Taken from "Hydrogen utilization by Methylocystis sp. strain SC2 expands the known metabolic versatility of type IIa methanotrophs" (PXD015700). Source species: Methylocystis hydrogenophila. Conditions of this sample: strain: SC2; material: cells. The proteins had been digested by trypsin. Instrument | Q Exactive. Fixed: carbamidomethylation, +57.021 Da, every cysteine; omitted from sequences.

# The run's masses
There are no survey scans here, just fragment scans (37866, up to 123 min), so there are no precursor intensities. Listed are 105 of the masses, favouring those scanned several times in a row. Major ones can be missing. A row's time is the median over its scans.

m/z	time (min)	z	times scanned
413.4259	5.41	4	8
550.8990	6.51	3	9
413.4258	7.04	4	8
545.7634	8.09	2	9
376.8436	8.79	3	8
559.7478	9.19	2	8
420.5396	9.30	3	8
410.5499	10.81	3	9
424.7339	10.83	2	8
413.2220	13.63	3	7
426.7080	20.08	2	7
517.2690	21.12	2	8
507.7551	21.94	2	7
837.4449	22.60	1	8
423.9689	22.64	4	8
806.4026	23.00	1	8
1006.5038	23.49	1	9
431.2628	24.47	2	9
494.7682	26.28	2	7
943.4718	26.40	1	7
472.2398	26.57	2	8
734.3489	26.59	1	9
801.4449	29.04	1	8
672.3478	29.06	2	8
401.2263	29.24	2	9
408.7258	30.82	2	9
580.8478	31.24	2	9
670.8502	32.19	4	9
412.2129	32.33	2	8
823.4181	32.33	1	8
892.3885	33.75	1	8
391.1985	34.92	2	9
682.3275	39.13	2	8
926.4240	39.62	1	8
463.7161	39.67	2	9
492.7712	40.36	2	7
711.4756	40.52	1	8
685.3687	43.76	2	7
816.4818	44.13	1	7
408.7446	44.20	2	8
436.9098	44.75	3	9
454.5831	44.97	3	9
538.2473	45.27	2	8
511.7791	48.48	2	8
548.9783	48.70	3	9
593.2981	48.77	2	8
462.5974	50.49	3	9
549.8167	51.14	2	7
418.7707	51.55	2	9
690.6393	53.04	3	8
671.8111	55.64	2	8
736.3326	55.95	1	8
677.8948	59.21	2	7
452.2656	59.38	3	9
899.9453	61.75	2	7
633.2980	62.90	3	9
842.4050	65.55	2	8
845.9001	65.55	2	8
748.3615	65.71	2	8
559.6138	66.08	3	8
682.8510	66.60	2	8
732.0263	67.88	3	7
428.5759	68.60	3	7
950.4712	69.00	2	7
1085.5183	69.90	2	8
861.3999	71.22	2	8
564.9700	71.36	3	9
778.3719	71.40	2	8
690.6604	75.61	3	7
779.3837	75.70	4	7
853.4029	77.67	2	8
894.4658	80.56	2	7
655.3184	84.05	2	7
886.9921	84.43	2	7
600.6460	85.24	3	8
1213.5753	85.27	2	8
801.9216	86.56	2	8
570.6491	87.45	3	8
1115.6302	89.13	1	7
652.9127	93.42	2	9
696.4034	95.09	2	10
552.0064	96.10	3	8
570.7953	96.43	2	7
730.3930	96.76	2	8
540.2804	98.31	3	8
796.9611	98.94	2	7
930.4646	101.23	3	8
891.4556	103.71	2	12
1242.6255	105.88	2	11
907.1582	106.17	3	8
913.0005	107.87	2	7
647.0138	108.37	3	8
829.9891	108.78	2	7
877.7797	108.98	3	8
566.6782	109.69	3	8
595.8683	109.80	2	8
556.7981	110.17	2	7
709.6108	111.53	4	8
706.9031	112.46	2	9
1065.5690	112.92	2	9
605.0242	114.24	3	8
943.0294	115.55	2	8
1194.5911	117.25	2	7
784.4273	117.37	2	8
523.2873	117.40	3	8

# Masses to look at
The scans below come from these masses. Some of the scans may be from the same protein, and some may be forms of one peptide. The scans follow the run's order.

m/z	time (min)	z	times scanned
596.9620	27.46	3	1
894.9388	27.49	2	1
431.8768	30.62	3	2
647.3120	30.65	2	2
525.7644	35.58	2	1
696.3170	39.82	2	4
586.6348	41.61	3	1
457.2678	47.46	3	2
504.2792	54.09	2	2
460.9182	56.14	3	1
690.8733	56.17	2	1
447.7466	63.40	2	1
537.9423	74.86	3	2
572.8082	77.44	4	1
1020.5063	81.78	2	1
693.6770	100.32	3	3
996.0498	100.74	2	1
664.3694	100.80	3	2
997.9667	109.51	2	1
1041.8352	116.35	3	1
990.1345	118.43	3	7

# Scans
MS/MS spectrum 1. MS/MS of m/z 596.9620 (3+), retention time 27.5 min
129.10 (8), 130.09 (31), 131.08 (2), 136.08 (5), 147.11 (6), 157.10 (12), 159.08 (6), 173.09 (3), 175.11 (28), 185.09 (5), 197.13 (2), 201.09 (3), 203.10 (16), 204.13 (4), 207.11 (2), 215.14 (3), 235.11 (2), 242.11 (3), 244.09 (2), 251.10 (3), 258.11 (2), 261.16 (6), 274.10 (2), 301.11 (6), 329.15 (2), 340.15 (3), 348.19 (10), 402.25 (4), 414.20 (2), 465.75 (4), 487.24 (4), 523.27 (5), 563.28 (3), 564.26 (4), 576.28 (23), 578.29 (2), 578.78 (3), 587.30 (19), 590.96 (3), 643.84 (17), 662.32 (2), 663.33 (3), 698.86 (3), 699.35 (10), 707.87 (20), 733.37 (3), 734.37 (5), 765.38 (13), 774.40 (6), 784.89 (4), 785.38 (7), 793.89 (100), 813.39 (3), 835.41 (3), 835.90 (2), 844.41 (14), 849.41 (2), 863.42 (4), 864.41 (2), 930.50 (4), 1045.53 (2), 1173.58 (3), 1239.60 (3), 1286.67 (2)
Marked peaks: 129.10 -> y1-H2O; 130.09 -> y1-NH3; 131.08 -> y3++; 147.11 -> y1; 159.08 -> internal-TG; 175.11 -> a2; 185.09 -> b2-H2O; 203.10 -> b2; 204.13 -> y2; 242.11 -> b3-H2O; 244.09 -> internal-DQ; 261.16 -> y3; 274.10 -> internal-TGD; 301.11 -> internal-GDQ; 348.19 -> y4; 414.20 -> internal-GDQI; 465.75 -> y9++; 523.27 -> y10++; 563.28 -> y16+++; 564.26 -> y6; 578.29 -> y11-H2O++; 578.78 -> y11-NH3++; 587.30 -> y11++; 590.96 -> prec-H2O+++; 643.84 -> y12++; 698.86 -> y13-H2O++; 699.35 -> y13-NH3++; 707.87 -> y13++; 765.38 -> y14++; 774.40 -> y8; 784.89 -> y15-H2O++; 785.38 -> y15-NH3++; 793.89 -> y15++; 835.41 -> y16-H2O++; 835.90 -> y16-NH3++; 844.41 -> y16++; 930.50 -> y9; 1045.53 -> y10; 1173.58 -> y11; 1286.67 -> y12
Likeliest peptide: TTGDQIQDRPLSESGGK 0.99

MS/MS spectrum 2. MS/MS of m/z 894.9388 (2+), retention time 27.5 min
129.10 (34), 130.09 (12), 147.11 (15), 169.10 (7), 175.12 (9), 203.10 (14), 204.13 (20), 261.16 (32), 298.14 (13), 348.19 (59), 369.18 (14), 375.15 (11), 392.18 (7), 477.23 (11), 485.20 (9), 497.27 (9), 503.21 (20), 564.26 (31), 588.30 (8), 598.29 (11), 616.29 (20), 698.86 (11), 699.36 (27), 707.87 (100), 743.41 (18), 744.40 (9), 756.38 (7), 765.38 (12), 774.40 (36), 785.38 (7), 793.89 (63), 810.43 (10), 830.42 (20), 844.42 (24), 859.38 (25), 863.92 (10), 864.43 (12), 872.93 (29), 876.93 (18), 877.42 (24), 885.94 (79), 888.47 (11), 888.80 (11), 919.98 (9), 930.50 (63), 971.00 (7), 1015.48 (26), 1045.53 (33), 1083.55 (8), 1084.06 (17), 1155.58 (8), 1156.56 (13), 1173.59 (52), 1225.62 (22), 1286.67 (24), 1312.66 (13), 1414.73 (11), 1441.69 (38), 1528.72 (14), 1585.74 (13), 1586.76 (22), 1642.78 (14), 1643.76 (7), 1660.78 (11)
The same neutral mass as scan 1, in a different charge state and at about the same time. The peaks in common include that scan's y9, y10, y11, y12, y13++, y14++, y15++ and y16++.
Marked peaks: 129.10 -> y1-H2O; 130.09 -> y1-NH3; 147.11 -> y1; 203.10 -> b2; 204.13 -> y2; 261.16 -> y3; 348.19 -> y4; 375.15 -> b4; 477.23 -> y5; 485.20 -> b5-H2O; 503.21 -> b5; 564.26 -> y6; 588.30 -> a6; 598.29 -> b6-H2O; 616.29 -> b6; 698.86 -> y13-H2O++; 699.36 -> y13-NH3++; 707.87 -> y13++; 765.38 -> y14++; 774.40 -> y8; 785.38 -> y15-NH3++; 793.89 -> y15++; 844.42 -> y16++; 859.38 -> b8; 885.94 -> prec-H2O++; 930.50 -> y9; 1015.48 -> b9; 1045.53 -> y10; 1155.58 -> y11-H2O; 1156.56 -> y11-NH3; 1173.59 -> y11; 1225.62 -> b11; 1286.67 -> y12; 1414.73 -> y13; 1441.69 -> b13; 1528.72 -> b14; 1585.74 -> b15; 1586.76 -> y15
Likeliest peptide: TTGDQIQDRPLSESGGK 0.99

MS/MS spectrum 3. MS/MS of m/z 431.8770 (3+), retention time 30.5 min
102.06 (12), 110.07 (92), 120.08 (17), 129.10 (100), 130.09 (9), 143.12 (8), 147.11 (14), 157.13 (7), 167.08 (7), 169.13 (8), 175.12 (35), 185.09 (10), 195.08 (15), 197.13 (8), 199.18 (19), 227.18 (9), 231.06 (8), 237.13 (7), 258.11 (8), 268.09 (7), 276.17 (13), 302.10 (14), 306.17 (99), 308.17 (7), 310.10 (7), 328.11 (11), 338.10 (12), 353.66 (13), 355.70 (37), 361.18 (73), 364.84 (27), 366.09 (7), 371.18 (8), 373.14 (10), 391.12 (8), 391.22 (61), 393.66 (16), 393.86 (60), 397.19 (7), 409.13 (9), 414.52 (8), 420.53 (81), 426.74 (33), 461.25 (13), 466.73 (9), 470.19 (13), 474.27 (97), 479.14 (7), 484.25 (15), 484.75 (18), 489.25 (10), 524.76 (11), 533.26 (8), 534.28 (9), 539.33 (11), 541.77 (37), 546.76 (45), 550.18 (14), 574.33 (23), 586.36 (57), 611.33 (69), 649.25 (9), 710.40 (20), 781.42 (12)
Marked peaks: 102.06 -> immonium E; 110.07 -> immonium H; 175.12 -> y1; 195.08 -> b2-NH3; 231.06 -> internal-DD; 237.13 -> internal-VH; 258.11 -> internal-DAA; 302.10 -> internal-DDA; 306.17 -> y5++; 308.17 -> internal-AVH; 310.10 -> b3-NH3; 328.11 -> internal-PDD; 355.70 -> y6++; 361.18 -> y3; 373.14 -> internal-DDAA; 391.22 -> y7++; 393.86 -> y11+++; 426.74 -> y8++; 470.19 -> internal-PDDAA; 474.27 -> y4; 484.25 -> y9++; 484.75 -> y9++ M+1; 541.77 -> y10++; 611.33 -> y5; 710.40 -> y6
Likeliest peptide: NPDDAAVHLGER 0.99

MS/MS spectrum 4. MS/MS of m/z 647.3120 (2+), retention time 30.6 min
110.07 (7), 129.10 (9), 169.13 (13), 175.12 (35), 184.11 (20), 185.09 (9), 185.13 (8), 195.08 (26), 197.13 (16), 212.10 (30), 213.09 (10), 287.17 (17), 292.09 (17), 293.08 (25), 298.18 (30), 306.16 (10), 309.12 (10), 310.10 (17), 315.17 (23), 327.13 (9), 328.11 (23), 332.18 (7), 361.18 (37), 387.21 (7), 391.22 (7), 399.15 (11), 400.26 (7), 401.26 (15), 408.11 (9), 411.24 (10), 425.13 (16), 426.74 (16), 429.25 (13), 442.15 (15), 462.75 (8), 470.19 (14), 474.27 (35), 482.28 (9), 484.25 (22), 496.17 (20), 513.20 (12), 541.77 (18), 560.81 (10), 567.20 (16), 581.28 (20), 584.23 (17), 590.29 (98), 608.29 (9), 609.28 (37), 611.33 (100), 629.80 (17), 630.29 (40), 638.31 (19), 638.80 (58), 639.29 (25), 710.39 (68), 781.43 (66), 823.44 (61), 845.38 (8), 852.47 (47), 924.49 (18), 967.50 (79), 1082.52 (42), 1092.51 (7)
The same neutral mass as scan 3, in a different charge state and at about the same time. Recurring here: that scan's y3, y4, y5, y6, y7++, y8++, y9++ and y10++.
Marked peaks: 110.07 -> immonium H; 175.12 -> y1; 184.11 -> a2; 185.09 -> internal-PD-CO; 195.08 -> b2-NH3; 212.10 -> b2; 213.09 -> internal-PD; 309.12 -> b3-H2O; 310.10 -> b3-NH3; 327.13 -> b3; 328.11 -> internal-PDD; 361.18 -> y3; 391.22 -> y7++; 399.15 -> internal-PDDA; 425.13 -> b4-NH3; 426.74 -> y8++; 470.19 -> internal-PDDAA; 474.27 -> y4; 484.25 -> y9++; 496.17 -> b5-NH3; 513.20 -> b5; 541.77 -> y10++; 567.20 -> b6-NH3; 581.28 -> y11-H2O++; 584.23 -> b6; 590.29 -> y11++; 611.33 -> y5; 638.31 -> prec-H2O++; 638.80 -> prec-NH3++; 710.39 -> y6; 781.43 -> y7; 852.47 -> y8; 967.50 -> y9; 1082.52 -> y10
Likeliest peptide: NPDDAAVHLGER 0.99

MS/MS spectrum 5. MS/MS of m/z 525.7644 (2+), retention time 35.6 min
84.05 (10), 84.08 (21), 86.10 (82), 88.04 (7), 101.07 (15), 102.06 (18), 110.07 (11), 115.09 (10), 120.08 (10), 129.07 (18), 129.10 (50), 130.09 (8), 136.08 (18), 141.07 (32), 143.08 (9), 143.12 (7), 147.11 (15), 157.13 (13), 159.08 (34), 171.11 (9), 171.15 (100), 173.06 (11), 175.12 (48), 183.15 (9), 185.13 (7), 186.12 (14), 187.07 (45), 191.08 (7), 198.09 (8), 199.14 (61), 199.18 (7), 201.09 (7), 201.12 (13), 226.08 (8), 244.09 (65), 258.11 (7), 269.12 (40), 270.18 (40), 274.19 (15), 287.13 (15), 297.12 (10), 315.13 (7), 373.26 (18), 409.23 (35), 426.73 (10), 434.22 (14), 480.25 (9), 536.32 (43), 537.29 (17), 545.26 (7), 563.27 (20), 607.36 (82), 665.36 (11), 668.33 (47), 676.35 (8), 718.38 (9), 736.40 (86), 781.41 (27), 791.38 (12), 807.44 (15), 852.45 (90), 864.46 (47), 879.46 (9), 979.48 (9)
Marked peaks: 84.05 -> immonium E-H2O; 88.04 -> immonium D; 102.06 -> immonium E; 136.08 -> immonium Y; 159.08 -> a2; 175.12 -> y1; 187.07 -> b2; 226.08 -> b3-H2O; 244.09 -> b3; 258.11 -> internal-GAE; 274.19 -> y2; 287.13 -> a4; 297.12 -> b4-H2O; 315.13 -> b4; 373.26 -> y3; 536.32 -> y4; 607.36 -> y5; 718.38 -> y6-H2O; 736.40 -> y6; 807.44 -> y7; 864.46 -> y8; 979.48 -> y9
Likeliest peptide: ADGAEAYVVR 0.99
Another precursor seems to contribute: VVALMQPHR/2 at m/z 525.80, with 199.14 -> b2; 270.18 -> b3; 409.23 -> y3; 537.29 -> y4; 668.33 -> y5; 781.41 -> y6; 852.45 -> y7

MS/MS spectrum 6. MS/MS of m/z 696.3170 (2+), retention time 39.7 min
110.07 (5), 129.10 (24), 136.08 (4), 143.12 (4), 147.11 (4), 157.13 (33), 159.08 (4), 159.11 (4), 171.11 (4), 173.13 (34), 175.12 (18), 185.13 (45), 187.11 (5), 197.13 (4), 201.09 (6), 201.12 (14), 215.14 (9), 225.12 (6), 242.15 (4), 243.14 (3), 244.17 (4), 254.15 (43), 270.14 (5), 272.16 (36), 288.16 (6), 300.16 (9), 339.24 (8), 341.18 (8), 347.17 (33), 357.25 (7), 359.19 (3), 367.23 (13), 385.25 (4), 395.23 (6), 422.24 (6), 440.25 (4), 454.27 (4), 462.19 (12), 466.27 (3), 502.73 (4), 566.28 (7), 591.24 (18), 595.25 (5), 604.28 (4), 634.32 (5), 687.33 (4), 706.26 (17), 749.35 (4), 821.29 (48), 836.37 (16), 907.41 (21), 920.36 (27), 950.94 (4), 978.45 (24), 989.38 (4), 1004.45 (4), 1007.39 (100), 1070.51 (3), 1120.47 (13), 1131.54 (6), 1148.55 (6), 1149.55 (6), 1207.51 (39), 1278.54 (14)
Marked peaks: 157.13 -> a2; 159.08 -> internal-AS; 159.11 -> internal-SV-CO; 173.13 -> internal-SI-CO; 175.12 -> y1; 185.13 -> b2; 187.11 -> internal-SV; 201.12 -> internal-SI; 244.17 -> a3; 254.15 -> b3-H2O; 270.14 -> internal-SIS-H2O; 272.16 -> b3; 288.16 -> internal-SIS; 347.17 -> y3; 357.25 -> a4; 359.19 -> internal-ASIS; 367.23 -> b4-H2O; 385.25 -> b4; 454.27 -> b5-H2O; 462.19 -> y4; 591.24 -> y5; 595.25 -> y11-H2O++; 706.26 -> y6; 821.29 -> y7; 920.36 -> y8; 989.38 -> y9-H2O; 1007.39 -> y9; 1120.47 -> y10; 1207.51 -> y11; 1278.54 -> y12
Likeliest peptide: IASISVDDEDGDR 0.99

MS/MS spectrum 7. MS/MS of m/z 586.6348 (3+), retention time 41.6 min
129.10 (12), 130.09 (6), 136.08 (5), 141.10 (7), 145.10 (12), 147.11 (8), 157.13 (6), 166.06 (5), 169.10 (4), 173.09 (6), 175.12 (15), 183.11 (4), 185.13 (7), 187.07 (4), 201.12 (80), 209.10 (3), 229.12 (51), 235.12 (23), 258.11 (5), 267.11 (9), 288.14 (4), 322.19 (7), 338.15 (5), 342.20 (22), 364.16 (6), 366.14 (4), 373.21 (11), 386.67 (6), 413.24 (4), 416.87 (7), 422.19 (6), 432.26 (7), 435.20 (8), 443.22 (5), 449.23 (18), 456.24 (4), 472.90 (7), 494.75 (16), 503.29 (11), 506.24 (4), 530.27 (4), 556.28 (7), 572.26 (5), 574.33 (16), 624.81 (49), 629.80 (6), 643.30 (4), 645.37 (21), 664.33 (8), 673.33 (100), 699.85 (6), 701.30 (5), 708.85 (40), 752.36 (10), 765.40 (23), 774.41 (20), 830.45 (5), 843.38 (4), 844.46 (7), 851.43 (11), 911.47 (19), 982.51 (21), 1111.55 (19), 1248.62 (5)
Marked peaks: 141.10 -> internal-AP-CO; 157.13 -> internal-IA-CO; 169.10 -> internal-AP; 175.12 -> y1; 185.13 -> internal-IA; 201.12 -> a2; 209.10 -> internal-AH; 229.12 -> b2; 235.12 -> internal-PH; 267.11 -> internal-HE; 338.15 -> internal-HEA; 342.20 -> b3; 364.16 -> internal-PHE; 413.24 -> b4; 432.26 -> y4; 435.20 -> internal-APHE; 456.24 -> y9++; 472.90 -> y14+++; 503.29 -> y5; 556.28 -> y11++; 572.26 -> internal-PHEAH; 574.33 -> y6; 624.81 -> y12++; 645.37 -> y7; 664.33 -> y13-H2O++; 673.33 -> y13++; 699.85 -> y14-H2O++; 708.85 -> y14++; 765.40 -> y15++; 774.41 -> y8; 911.47 -> y9; 982.51 -> y10; 1111.55 -> y11; 1248.62 -> y12
Likeliest peptide: DLIAPHEAHEAAASVAR 0.99

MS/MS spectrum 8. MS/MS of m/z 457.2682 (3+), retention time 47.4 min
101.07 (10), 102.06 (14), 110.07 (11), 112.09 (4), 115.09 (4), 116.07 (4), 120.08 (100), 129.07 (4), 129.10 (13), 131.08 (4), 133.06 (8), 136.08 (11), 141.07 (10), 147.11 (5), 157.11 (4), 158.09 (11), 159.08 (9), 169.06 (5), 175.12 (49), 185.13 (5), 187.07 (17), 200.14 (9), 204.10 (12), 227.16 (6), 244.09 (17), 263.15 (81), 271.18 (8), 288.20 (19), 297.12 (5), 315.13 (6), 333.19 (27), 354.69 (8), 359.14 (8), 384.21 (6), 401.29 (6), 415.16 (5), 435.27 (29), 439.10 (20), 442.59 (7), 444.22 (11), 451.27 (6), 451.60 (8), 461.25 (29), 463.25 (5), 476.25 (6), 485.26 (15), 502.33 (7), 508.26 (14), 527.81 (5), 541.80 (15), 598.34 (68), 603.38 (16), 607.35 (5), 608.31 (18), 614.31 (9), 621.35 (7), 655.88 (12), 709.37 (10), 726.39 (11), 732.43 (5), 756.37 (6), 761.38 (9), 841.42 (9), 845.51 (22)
Marked peaks: 112.09 -> immonium R-NH3; 157.11 -> b2++; 158.09 -> y1-NH3; 175.12 -> y1; 263.15 -> b4++; 271.18 -> y2-NH3; 288.20 -> y2; 384.21 -> b6++; 401.29 -> y3; 451.27 -> prec-H2O+++; 451.60 -> prec-NH3+++; 476.25 -> b8-H2O++; 485.26 -> b8++; 502.33 -> y4; 508.26 -> b4-NH3; 541.80 -> b9++; 603.38 -> y5; 607.35 -> y10++; 621.35 -> b5-NH3; 732.43 -> y6; 845.51 -> y7
Likeliest peptide: RRPDLQ(+0.98)TTLLR 0.99

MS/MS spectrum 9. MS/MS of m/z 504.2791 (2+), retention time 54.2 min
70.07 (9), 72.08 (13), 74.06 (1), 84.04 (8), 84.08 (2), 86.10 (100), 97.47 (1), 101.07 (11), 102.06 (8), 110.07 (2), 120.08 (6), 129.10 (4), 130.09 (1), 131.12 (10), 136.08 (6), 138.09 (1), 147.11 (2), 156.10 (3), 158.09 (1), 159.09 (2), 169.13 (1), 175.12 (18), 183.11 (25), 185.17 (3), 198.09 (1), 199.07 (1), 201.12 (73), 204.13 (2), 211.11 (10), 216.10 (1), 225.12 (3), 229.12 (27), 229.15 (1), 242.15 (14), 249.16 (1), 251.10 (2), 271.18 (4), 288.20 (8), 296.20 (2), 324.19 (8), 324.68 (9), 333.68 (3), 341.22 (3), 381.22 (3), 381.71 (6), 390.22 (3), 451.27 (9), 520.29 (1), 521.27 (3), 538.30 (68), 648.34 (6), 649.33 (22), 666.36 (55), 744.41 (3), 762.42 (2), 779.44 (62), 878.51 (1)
Marked peaks: 72.08 -> immonium V; 84.04 -> immonium E-H2O; 86.10 -> immonium L/I; 101.07 -> immonium Q; 102.06 -> a1; 136.08 -> immonium Y; 158.09 -> y1-NH3; 175.12 -> y1; 198.09 -> internal-QS-H2O; 201.12 -> a2; 211.11 -> b2-H2O; 216.10 -> internal-QS; 229.12 -> b2; 242.15 -> internal-LQ; 251.10 -> internal-SY; 271.18 -> y2-NH3; 288.20 -> y2; 324.19 -> b3-H2O; 324.68 -> y5-H2O++; 333.68 -> y5++; 341.22 -> internal-VLQ; 381.22 -> y6-H2O++; 381.71 -> y6-NH3++; 390.22 -> y6++; 451.27 -> y3; 520.29 -> y4-H2O; 521.27 -> y4-NH3; 538.30 -> y4; 648.34 -> y5-H2O; 649.33 -> y5-NH3; 666.36 -> y5; 762.42 -> y6-NH3; 779.44 -> y6; 878.51 -> y7
Likeliest peptide: EVLQSYLR 0.99

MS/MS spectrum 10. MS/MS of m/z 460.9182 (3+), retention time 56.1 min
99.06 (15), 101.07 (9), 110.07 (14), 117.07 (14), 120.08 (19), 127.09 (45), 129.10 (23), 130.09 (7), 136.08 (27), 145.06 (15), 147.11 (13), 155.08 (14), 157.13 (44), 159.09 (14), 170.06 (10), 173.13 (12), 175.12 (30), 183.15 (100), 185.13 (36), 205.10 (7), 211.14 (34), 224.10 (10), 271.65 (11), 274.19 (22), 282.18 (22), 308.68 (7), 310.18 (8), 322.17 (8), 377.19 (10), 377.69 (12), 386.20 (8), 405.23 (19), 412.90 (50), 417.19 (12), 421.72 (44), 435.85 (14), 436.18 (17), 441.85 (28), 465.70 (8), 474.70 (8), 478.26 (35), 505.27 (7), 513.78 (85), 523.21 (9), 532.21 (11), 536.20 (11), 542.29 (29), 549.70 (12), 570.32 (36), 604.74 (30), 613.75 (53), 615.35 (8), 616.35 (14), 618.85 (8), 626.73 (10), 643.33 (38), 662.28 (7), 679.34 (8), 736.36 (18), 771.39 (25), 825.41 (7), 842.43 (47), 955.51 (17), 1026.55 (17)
Marked peaks: 101.07 -> immonium Q; 110.07 -> immonium H; 117.07 -> a2; 145.06 -> b2; 157.13 -> internal-LA-CO; 175.12 -> y1; 183.15 -> internal-PL-CO; 185.13 -> internal-LA; 211.14 -> internal-PL; 224.10 -> b3-H2O; 271.65 -> y4++; 274.19 -> y2; 282.18 -> internal-PLA; 322.17 -> y5++; 377.19 -> y6-H2O++; 377.69 -> y6-NH3++; 386.20 -> y6++; 405.23 -> y3; 412.90 -> y11+++; 421.72 -> y7++; 478.26 -> y8++; 505.27 -> y9-NH3++; 513.78 -> y9++; 542.29 -> y4; 570.32 -> y10++; 618.85 -> y11++; 643.33 -> y5; 771.39 -> y6; 825.41 -> y7-NH3; 842.43 -> y7; 955.51 -> y8; 1026.55 -> y9
Likeliest peptide: GSPLALAQTHMVR 0.99

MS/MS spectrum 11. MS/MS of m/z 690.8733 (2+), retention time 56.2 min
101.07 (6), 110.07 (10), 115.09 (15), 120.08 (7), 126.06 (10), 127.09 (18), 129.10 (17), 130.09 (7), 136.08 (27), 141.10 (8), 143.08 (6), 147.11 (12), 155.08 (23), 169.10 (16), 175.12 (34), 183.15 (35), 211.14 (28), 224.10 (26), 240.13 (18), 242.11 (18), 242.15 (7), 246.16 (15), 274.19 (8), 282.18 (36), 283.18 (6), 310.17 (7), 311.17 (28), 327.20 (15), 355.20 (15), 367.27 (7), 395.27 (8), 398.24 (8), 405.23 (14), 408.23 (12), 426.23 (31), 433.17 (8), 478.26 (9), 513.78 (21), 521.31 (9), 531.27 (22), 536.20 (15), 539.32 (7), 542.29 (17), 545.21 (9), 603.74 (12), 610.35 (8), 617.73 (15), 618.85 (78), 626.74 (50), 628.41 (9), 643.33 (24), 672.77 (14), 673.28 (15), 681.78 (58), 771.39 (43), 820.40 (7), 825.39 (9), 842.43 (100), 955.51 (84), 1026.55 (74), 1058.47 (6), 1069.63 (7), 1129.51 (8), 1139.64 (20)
The same neutral mass as scan 10, in a different charge state and at about the same time. Shared peaks include scan 10's y5, y6, y7, y8, y8++, y9, y9++ and y11++.
Marked peaks: 101.07 -> immonium Q; 110.07 -> immonium H; 175.12 -> y1; 183.15 -> internal-PL-CO; 211.14 -> internal-PL; 224.10 -> b3-H2O; 242.11 -> b3; 274.19 -> y2; 282.18 -> internal-PLA; 327.20 -> a4; 355.20 -> b4; 395.27 -> internal-PLAL; 398.24 -> a5; 405.23 -> y3; 408.23 -> b5-H2O; 426.23 -> b5; 478.26 -> y8++; 513.78 -> y9++; 521.31 -> b6-H2O; 539.32 -> b6; 542.29 -> y4; 610.35 -> b7; 618.85 -> y11++; 643.33 -> y5; 771.39 -> y6; 842.43 -> y7; 955.51 -> y8; 1026.55 -> y9; 1139.64 -> y10
Likeliest peptide: GSPLALAQTHMVR 0.99

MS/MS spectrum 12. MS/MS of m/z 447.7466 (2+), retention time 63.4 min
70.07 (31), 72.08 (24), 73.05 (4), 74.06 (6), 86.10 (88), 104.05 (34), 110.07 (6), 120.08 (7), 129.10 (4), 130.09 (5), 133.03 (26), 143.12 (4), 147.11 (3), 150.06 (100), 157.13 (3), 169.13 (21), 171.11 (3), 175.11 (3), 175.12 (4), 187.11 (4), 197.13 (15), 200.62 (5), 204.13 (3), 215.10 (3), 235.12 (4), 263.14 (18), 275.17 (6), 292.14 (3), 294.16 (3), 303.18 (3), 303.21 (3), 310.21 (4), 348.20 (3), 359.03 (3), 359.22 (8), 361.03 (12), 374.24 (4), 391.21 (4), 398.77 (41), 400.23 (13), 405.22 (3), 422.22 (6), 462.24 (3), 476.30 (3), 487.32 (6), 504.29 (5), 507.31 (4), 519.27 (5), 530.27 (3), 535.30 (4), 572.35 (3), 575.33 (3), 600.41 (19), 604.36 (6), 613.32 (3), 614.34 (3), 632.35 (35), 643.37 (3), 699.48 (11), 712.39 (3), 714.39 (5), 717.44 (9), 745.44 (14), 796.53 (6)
Marked peaks: 70.07 -> immonium P; 72.08 -> immonium V; 86.10 -> immonium L/I; 104.05 -> immonium M; 110.07 -> immonium H; 143.12 -> internal-VA-CO; 150.06 -> y1; 171.11 -> internal-VA; 235.12 -> internal-PH; 263.14 -> y2; 292.14 -> internal-PHG; 294.16 -> internal-HGV; 348.20 -> b3; 391.21 -> internal-PHGV; 405.22 -> b4; 462.24 -> internal-PHGVA; 476.30 -> a5; 504.29 -> b5; 519.27 -> internal-PHGVAG; 575.33 -> b6; 604.36 -> a7; 614.34 -> b7-H2O; 632.35 -> b7; 717.44 -> a8; 745.44 -> b8
Likeliest peptide: LPHGVAGLM 0.99
Another precursor seems to contribute: VPVLLVAGK/2 at m/z 448.30, with 147.11 -> y1; 197.13 -> b2; 204.13 -> y2; 275.17 -> y3; 374.24 -> y4; 487.32 -> y5; 600.41 -> y6; 699.48 -> y7; 796.53 -> y8

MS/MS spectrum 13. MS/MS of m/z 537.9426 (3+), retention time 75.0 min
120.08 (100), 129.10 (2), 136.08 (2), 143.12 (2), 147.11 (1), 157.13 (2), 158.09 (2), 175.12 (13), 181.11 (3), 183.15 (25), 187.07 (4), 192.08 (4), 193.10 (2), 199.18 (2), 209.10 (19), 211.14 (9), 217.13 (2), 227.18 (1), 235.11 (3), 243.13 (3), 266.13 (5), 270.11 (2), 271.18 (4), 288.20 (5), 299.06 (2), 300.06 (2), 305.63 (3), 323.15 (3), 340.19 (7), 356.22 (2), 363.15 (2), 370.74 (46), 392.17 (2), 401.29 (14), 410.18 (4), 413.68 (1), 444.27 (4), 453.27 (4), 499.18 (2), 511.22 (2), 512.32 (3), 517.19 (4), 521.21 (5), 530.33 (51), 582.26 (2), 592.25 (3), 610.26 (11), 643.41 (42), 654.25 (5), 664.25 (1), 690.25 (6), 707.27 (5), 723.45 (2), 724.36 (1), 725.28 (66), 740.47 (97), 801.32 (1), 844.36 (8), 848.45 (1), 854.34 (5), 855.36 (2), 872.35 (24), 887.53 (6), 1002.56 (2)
Marked peaks: 120.08 -> immonium F; 158.09 -> y1-NH3; 175.12 -> y1; 181.11 -> a2; 183.15 -> internal-PI-CO; 187.07 -> internal-AD; 199.18 -> internal-II-CO; 209.10 -> b2; 211.14 -> internal-PI; 227.18 -> internal-II; 243.13 -> internal-IE; 266.13 -> b3; 270.11 -> b6++; 271.18 -> y2-NH3; 288.20 -> y2; 305.63 -> b7++; 323.15 -> b4; 340.19 -> internal-PIE; 356.22 -> internal-IEI; 363.15 -> b8++; 370.74 -> y6++; 392.17 -> b5-H2O; 401.29 -> y3; 410.18 -> b5; 444.27 -> y7++; 453.27 -> internal-PIEI; 512.32 -> y4-H2O; 521.21 -> b6-H2O; 530.33 -> y4; 582.26 -> a7; 592.25 -> b7-H2O; 610.26 -> b7; 643.41 -> y5; 707.27 -> b8-H2O; 723.45 -> y6-NH3; 725.28 -> b8; 740.47 -> y6; 844.36 -> a9; 854.34 -> b9-H2O; 872.35 -> b9; 887.53 -> y7; 1002.56 -> y8
Likeliest peptide: AHGGSEADFPIEIIR 0.99

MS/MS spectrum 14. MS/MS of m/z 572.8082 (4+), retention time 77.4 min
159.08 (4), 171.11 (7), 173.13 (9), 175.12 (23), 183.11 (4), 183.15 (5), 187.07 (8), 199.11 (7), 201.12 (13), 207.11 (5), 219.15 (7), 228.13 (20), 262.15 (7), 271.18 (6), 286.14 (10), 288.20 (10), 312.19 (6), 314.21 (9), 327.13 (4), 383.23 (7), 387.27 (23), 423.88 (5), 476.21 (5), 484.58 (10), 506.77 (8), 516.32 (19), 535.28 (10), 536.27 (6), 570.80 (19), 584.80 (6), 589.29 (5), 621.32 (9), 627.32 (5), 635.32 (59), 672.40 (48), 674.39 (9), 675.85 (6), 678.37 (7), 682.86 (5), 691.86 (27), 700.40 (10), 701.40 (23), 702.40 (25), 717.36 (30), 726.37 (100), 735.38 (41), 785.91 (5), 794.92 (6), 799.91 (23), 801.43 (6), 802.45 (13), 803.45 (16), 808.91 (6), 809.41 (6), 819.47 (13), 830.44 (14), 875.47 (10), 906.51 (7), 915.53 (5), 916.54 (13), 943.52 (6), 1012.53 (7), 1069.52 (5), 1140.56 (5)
Marked peaks: 159.08 -> internal-GE-CO; 171.11 -> a2; 175.12 -> y1; 187.07 -> internal-GE; 199.11 -> b2; 228.13 -> internal-QV; 271.18 -> y2-NH3; 286.14 -> internal-VGE; 288.20 -> y2; 312.19 -> b3; 383.23 -> b4; 387.27 -> y3; 423.88 -> b13+++; 506.77 -> b10++; 516.32 -> y4; 535.28 -> b11++; 570.80 -> b12++; 635.32 -> b13++; 672.40 -> y6; 682.86 -> b14-H2O++; 691.86 -> b14++; 726.37 -> b15-H2O++; 735.38 -> b15++; 799.91 -> b16-H2O++; 802.45 -> y7-NH3; 808.91 -> b16++; 809.41 -> b16++ M+1; 819.47 -> y7; 875.47 -> b9; 906.51 -> y8; 1012.53 -> b10
Likeliest peptide: TPIAGHAQVHGAELSFVGEVLR 0.99
Another precursor seems to contribute: SLLLGALGEDR/2 at m/z 572.32, with 201.12 -> b2; 314.21 -> b3; 476.21 -> y4; 589.29 -> y5; 717.36 -> y7; 830.44 -> y8; 943.52 -> y9

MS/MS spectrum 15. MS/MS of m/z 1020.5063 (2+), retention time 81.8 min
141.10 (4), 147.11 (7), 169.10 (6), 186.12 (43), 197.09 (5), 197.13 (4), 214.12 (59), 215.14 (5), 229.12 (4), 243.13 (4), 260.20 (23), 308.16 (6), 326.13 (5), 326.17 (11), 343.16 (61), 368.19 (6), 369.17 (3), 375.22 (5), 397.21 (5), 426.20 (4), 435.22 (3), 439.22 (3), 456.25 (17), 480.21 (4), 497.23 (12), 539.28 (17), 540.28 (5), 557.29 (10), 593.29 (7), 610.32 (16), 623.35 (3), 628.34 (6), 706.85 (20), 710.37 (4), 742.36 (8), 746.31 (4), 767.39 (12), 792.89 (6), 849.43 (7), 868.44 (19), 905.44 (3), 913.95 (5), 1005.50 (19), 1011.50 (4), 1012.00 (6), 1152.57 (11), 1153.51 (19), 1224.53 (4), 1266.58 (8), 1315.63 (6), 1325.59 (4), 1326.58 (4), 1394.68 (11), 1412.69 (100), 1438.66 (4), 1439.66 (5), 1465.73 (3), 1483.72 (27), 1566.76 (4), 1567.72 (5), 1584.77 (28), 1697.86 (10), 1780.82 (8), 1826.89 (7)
Marked peaks: 141.10 -> internal-AP-CO; 147.11 -> y1; 169.10 -> internal-AP; 186.12 -> a2; 197.09 -> b2-NH3; 197.13 -> internal-LT-H2O; 214.12 -> b2; 215.14 -> internal-LT; 229.12 -> internal-VE; 243.13 -> internal-EL; 260.20 -> y2; 326.13 -> b3-NH3; 343.16 -> b3; 375.22 -> y3; 439.22 -> b4-NH3; 456.25 -> b4; 539.28 -> b5-H2O; 557.29 -> b5; 610.32 -> b6-H2O; 623.35 -> y5; 628.34 -> b6; 706.85 -> y12++; 710.37 -> y6; 742.36 -> y13++; 767.39 -> y7; 792.89 -> y14++; 849.43 -> y15++; 868.44 -> y8; 905.44 -> y16-NH3++; 913.95 -> y16++; 1005.50 -> y9; 1011.50 -> prec-H2O++; 1012.00 -> prec-NH3++; 1152.57 -> y10; 1315.63 -> y11; 1394.68 -> y12-H2O; 1412.69 -> y12; 1483.72 -> y13; 1566.76 -> y14-H2O; 1584.77 -> y14; 1697.86 -> y15; 1780.82 -> b16; 1826.89 -> y16
Likeliest peptide: NVELTAPYFHTGSTFDLK 0.99

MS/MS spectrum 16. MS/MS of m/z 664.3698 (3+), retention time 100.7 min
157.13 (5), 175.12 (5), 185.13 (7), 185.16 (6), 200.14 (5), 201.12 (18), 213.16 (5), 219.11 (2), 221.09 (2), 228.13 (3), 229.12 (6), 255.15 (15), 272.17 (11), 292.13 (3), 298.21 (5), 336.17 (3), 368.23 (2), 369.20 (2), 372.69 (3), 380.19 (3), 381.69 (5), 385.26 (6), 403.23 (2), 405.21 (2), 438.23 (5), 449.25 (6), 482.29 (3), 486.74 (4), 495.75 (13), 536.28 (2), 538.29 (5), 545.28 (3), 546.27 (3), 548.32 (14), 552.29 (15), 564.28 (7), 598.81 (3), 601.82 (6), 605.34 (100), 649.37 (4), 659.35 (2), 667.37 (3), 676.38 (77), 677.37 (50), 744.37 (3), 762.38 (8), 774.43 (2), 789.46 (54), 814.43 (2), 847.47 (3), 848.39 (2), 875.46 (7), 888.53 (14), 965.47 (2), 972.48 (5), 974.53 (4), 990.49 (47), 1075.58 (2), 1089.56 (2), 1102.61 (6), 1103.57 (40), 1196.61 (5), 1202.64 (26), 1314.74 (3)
Marked peaks: 157.13 -> internal-IA-CO; 175.12 -> y1; 185.13 -> internal-IA; 185.16 -> internal-IV-CO; 201.12 -> a2; 213.16 -> internal-IV; 221.09 -> internal-GY; 229.12 -> b2; 255.15 -> y2-NH3; 272.17 -> y2; 292.13 -> internal-AGY; 336.17 -> internal-PTH; 368.23 -> y3-NH3; 385.26 -> y3; 405.21 -> internal-IAGY; 449.25 -> internal-LPTH; 486.74 -> b9-H2O++; 495.75 -> b9++; 536.28 -> a5; 546.27 -> b5-H2O; 548.32 -> y4; 552.29 -> b10++; 564.28 -> b5; 601.82 -> b11++; 605.34 -> y5; 659.35 -> b6-H2O; 676.38 -> y6; 774.43 -> y14-NH3++; 789.46 -> y7; 888.53 -> y8; 972.48 -> b9-H2O; 990.49 -> b9; 1075.58 -> a10; 1103.57 -> b10; 1202.64 -> b11; 1314.74 -> y12
Likeliest peptide: DLPTHLP(+15.99)AEIVIAGYLPR 0.70

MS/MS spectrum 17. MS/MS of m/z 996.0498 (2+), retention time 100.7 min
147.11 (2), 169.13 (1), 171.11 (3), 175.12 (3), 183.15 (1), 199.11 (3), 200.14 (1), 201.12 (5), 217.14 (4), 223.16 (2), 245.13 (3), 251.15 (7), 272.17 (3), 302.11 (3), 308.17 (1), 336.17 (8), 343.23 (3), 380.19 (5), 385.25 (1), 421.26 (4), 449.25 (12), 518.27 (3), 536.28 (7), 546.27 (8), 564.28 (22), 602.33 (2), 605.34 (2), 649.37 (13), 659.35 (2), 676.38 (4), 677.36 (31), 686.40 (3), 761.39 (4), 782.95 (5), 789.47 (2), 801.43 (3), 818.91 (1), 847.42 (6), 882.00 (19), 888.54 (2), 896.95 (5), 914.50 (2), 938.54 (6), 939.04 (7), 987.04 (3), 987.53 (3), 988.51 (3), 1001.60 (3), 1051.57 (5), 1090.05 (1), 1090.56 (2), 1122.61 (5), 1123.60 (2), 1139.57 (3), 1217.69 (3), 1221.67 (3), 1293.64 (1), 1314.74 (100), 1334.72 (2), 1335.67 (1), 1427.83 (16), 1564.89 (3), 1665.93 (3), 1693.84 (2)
Marked peaks: 171.11 -> internal-PT-CO; 175.12 -> y1; 199.11 -> internal-PT; 201.12 -> a2; 223.16 -> internal-HL-CO; 251.15 -> internal-HL; 272.17 -> y2; 336.17 -> internal-PTH; 385.25 -> y3; 449.25 -> internal-LPTH; 536.28 -> a5; 546.27 -> b5-H2O; 564.28 -> b5; 605.34 -> y5; 649.37 -> b12-H2O++; 659.35 -> b6-H2O; 676.38 -> y6; 677.36 -> b6; 782.95 -> y14++; 789.47 -> y7; 882.00 -> y16++; 888.54 -> y8; 938.54 -> y17++; 939.04 -> y17++ M+1; 987.04 -> prec-H2O++; 1314.74 -> y12; 1427.83 -> y13; 1564.89 -> y14; 1665.93 -> y15
Likeliest peptide: DLPTHLP(+15.99)AEIVIAGYLPR 0.40

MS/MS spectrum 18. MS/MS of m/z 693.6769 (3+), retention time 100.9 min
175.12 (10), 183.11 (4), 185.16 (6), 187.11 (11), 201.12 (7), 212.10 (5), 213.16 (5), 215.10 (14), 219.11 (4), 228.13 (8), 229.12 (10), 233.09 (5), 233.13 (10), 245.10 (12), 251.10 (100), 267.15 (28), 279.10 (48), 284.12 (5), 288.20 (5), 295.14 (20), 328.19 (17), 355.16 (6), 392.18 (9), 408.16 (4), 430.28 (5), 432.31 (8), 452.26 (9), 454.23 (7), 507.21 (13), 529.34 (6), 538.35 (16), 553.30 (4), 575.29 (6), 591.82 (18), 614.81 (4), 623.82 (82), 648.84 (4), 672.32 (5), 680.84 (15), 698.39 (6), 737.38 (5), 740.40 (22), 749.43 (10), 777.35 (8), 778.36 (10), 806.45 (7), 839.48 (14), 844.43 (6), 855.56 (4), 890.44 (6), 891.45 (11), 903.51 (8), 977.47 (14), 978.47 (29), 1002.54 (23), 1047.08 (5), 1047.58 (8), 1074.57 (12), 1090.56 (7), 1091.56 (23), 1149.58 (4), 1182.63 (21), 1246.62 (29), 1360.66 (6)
Marked peaks: -
Likeliest peptide: not identified

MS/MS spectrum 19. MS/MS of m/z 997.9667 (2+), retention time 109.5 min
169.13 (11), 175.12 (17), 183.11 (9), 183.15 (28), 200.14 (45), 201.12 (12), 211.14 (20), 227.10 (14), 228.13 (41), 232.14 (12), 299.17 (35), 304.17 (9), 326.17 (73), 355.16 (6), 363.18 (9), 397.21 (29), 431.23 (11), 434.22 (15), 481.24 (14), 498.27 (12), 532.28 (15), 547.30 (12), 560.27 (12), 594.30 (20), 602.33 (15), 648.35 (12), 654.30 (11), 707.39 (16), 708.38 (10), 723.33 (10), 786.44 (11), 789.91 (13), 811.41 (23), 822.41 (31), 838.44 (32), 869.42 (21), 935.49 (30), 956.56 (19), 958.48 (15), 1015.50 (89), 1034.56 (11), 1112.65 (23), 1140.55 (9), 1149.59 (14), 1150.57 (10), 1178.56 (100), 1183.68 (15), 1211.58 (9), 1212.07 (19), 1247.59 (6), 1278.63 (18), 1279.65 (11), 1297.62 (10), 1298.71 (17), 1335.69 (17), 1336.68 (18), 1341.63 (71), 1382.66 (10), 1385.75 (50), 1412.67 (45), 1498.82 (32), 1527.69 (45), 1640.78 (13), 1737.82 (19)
Marked peaks: 175.12 -> y1; 232.14 -> y2; 326.17 -> internal-PLD; 355.16 -> b4; 363.18 -> y3; 397.21 -> internal-PLDA; 434.22 -> y4; 547.30 -> y5; 560.27 -> internal-PLDAY; 648.35 -> y6; 654.30 -> b7; 723.33 -> internal-PLDAYY; 811.41 -> y7; 869.42 -> y15++; 958.48 -> y8; 1015.50 -> y9; 1178.56 -> y10; 1341.63 -> y11; 1412.67 -> y12; 1527.69 -> y13; 1640.78 -> y14; 1737.82 -> y15
Likeliest peptide: GAEPLDAYYGFYTLAMGR 0.99

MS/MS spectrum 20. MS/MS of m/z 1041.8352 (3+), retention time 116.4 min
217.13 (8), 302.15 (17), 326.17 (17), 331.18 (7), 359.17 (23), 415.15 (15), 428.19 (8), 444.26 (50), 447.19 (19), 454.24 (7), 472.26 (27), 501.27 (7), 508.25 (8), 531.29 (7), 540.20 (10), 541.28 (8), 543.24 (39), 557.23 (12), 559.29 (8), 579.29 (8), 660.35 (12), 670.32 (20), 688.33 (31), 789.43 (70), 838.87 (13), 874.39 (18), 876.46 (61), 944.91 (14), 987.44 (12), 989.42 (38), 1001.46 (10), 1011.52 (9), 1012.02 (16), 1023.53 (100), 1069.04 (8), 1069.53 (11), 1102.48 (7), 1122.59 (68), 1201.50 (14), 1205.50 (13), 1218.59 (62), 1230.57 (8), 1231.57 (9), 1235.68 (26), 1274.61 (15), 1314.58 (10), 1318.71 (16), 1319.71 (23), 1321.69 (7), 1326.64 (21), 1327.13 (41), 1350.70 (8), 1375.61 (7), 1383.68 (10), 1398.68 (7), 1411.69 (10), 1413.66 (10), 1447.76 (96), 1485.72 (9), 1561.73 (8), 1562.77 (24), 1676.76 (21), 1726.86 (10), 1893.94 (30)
Marked peaks: 302.15 -> b3; 326.17 -> internal-PDI; 331.18 -> a4; 359.17 -> b4; 415.15 -> internal-PSDD; 444.26 -> a5; 447.19 -> internal-PAYD; 454.24 -> b5-H2O; 472.26 -> b5; 508.25 -> y4; 531.29 -> a6; 541.28 -> b6-H2O; 543.24 -> internal-PSDDK; 559.29 -> b6; 579.29 -> y5; 670.32 -> b7-H2O; 688.33 -> b7; 789.43 -> y7; 838.87 -> b16++; 876.46 -> y8; 944.91 -> b18++; 987.44 -> b10; 1001.46 -> b19++; 1011.52 -> y18++; 1012.02 -> y18++ M+1; 1023.53 -> y9; 1069.04 -> y19++; 1069.53 -> y19++ M+1; 1102.48 -> b11; 1122.59 -> y10; 1218.59 -> y22++; 1230.57 -> b12; 1231.57 -> b12 M+1; 1235.68 -> y11; 1274.61 -> y23-NH3++; 1326.64 -> y24++; 1350.70 -> y12; 1398.68 -> b14; 1411.69 -> y26++; 1447.76 -> y13; 1561.73 -> b15; 1562.77 -> y14; 1676.76 -> b16; 1893.94 -> y17
Likeliest peptide: GPFGLSEPSDDKPAYDPDIVFSPLAAFDR 0.98

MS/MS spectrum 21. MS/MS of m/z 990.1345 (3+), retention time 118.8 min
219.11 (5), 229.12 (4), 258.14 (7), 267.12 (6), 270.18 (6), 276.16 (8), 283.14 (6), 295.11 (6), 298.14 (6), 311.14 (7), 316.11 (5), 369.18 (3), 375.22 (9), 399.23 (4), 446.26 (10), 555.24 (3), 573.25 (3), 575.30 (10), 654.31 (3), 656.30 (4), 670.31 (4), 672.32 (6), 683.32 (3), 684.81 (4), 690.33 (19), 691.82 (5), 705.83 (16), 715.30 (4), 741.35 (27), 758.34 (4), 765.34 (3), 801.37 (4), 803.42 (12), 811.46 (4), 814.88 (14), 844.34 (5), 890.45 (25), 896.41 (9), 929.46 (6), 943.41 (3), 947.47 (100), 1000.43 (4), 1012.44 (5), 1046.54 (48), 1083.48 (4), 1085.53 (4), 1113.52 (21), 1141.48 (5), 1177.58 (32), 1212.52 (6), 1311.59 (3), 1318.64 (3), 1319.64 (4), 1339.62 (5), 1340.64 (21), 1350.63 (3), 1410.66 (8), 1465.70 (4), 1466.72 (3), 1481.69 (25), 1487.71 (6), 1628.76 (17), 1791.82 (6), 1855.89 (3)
Marked peaks: -
Likeliest peptide: none found

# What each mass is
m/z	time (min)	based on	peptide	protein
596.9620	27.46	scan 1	TTGDQIQDRPLSESGGK	hemC
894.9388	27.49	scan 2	TTGDQIQDRPLSESGGK	hemC
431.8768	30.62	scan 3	NPDDAAVHLGER	DUF3126 family protein (A0ABX6EGG5)
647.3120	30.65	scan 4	NPDDAAVHLGER	DUF3126 family protein (A0ABX6EGG5)
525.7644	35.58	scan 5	ADGAEAYVVR	hemC
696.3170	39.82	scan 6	IASISVDDEDGDR	DUF3126 family protein (A0ABX6EGG5)
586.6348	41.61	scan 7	DLIAPHEAHEAAASVAR	5-formyltetrahydrofolate cyclo-ligase (A0ABX6EE26)
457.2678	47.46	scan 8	RRPDLQ(+0.98)TTLLR	a variant or close relative of hemC
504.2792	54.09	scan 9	EVLQSYLR	DUF3126 family protein (A0ABX6EGG5)
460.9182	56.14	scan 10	GSPLALAQTHMVR	hemC
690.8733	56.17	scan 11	GSPLALAQTHMVR	hemC
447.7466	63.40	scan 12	LPHGVAGLM	hemC
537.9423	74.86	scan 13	AHGGSEADFPIEIIR	hemC
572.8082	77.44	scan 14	TPIAGHAQVHGAELSFVGEVLR	a variant or close relative of hemC
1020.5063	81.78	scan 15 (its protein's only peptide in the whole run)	NVELTAPYFHTGSTFDLK	ccpA (rests on one peptide)
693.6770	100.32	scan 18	unlabelled	-
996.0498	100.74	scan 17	DLPTHLP(+15.99)AEIVIAGYLPR (only a guess)	a variant or close relative of hemC, if the peptide is right
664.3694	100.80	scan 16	DLPTHLP(+15.99)AEIVIAGYLPR (uncertain)	a variant or close relative of hemC, if the peptide is right
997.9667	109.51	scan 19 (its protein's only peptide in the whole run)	GAEPLDAYYGFYTLAMGR	O-methyltransferase (A0A9W6GT20) (rests on one peptide)
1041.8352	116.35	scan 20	GPFGLSEPSDDKPAYDPDIVFSPLAAFDR	5-formyltetrahydrofolate cyclo-ligase (A0ABX6EE26)
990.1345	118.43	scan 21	unlabelled	-

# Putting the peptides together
- Scans 1, 2, 5, 8, 10, 11, 12, 13 and 14: 7 peptides of Porphobilinogen deaminase (hemC, A0A3G8M3X7, Methylocystis rosea) or of its close relatives. Scans 16 and 17 may belong here too.
- Scans 3, 4, 6 and 9: 3 peptides of DUF3126 family protein (F7D13_05775, A0ABX6EGG5, Methylocystis rosea). These scans cover residues 30-41, 43-55 and 68-75 of its 131 residues.
- Scans 7 and 20: 2 peptides of 5-formyltetrahydrofolate cyclo-ligase (F7D13_02100, A0ABX6EE26, Methylocystis rosea). These scans cover residues 17-33 and 106-134 of its 200 residues.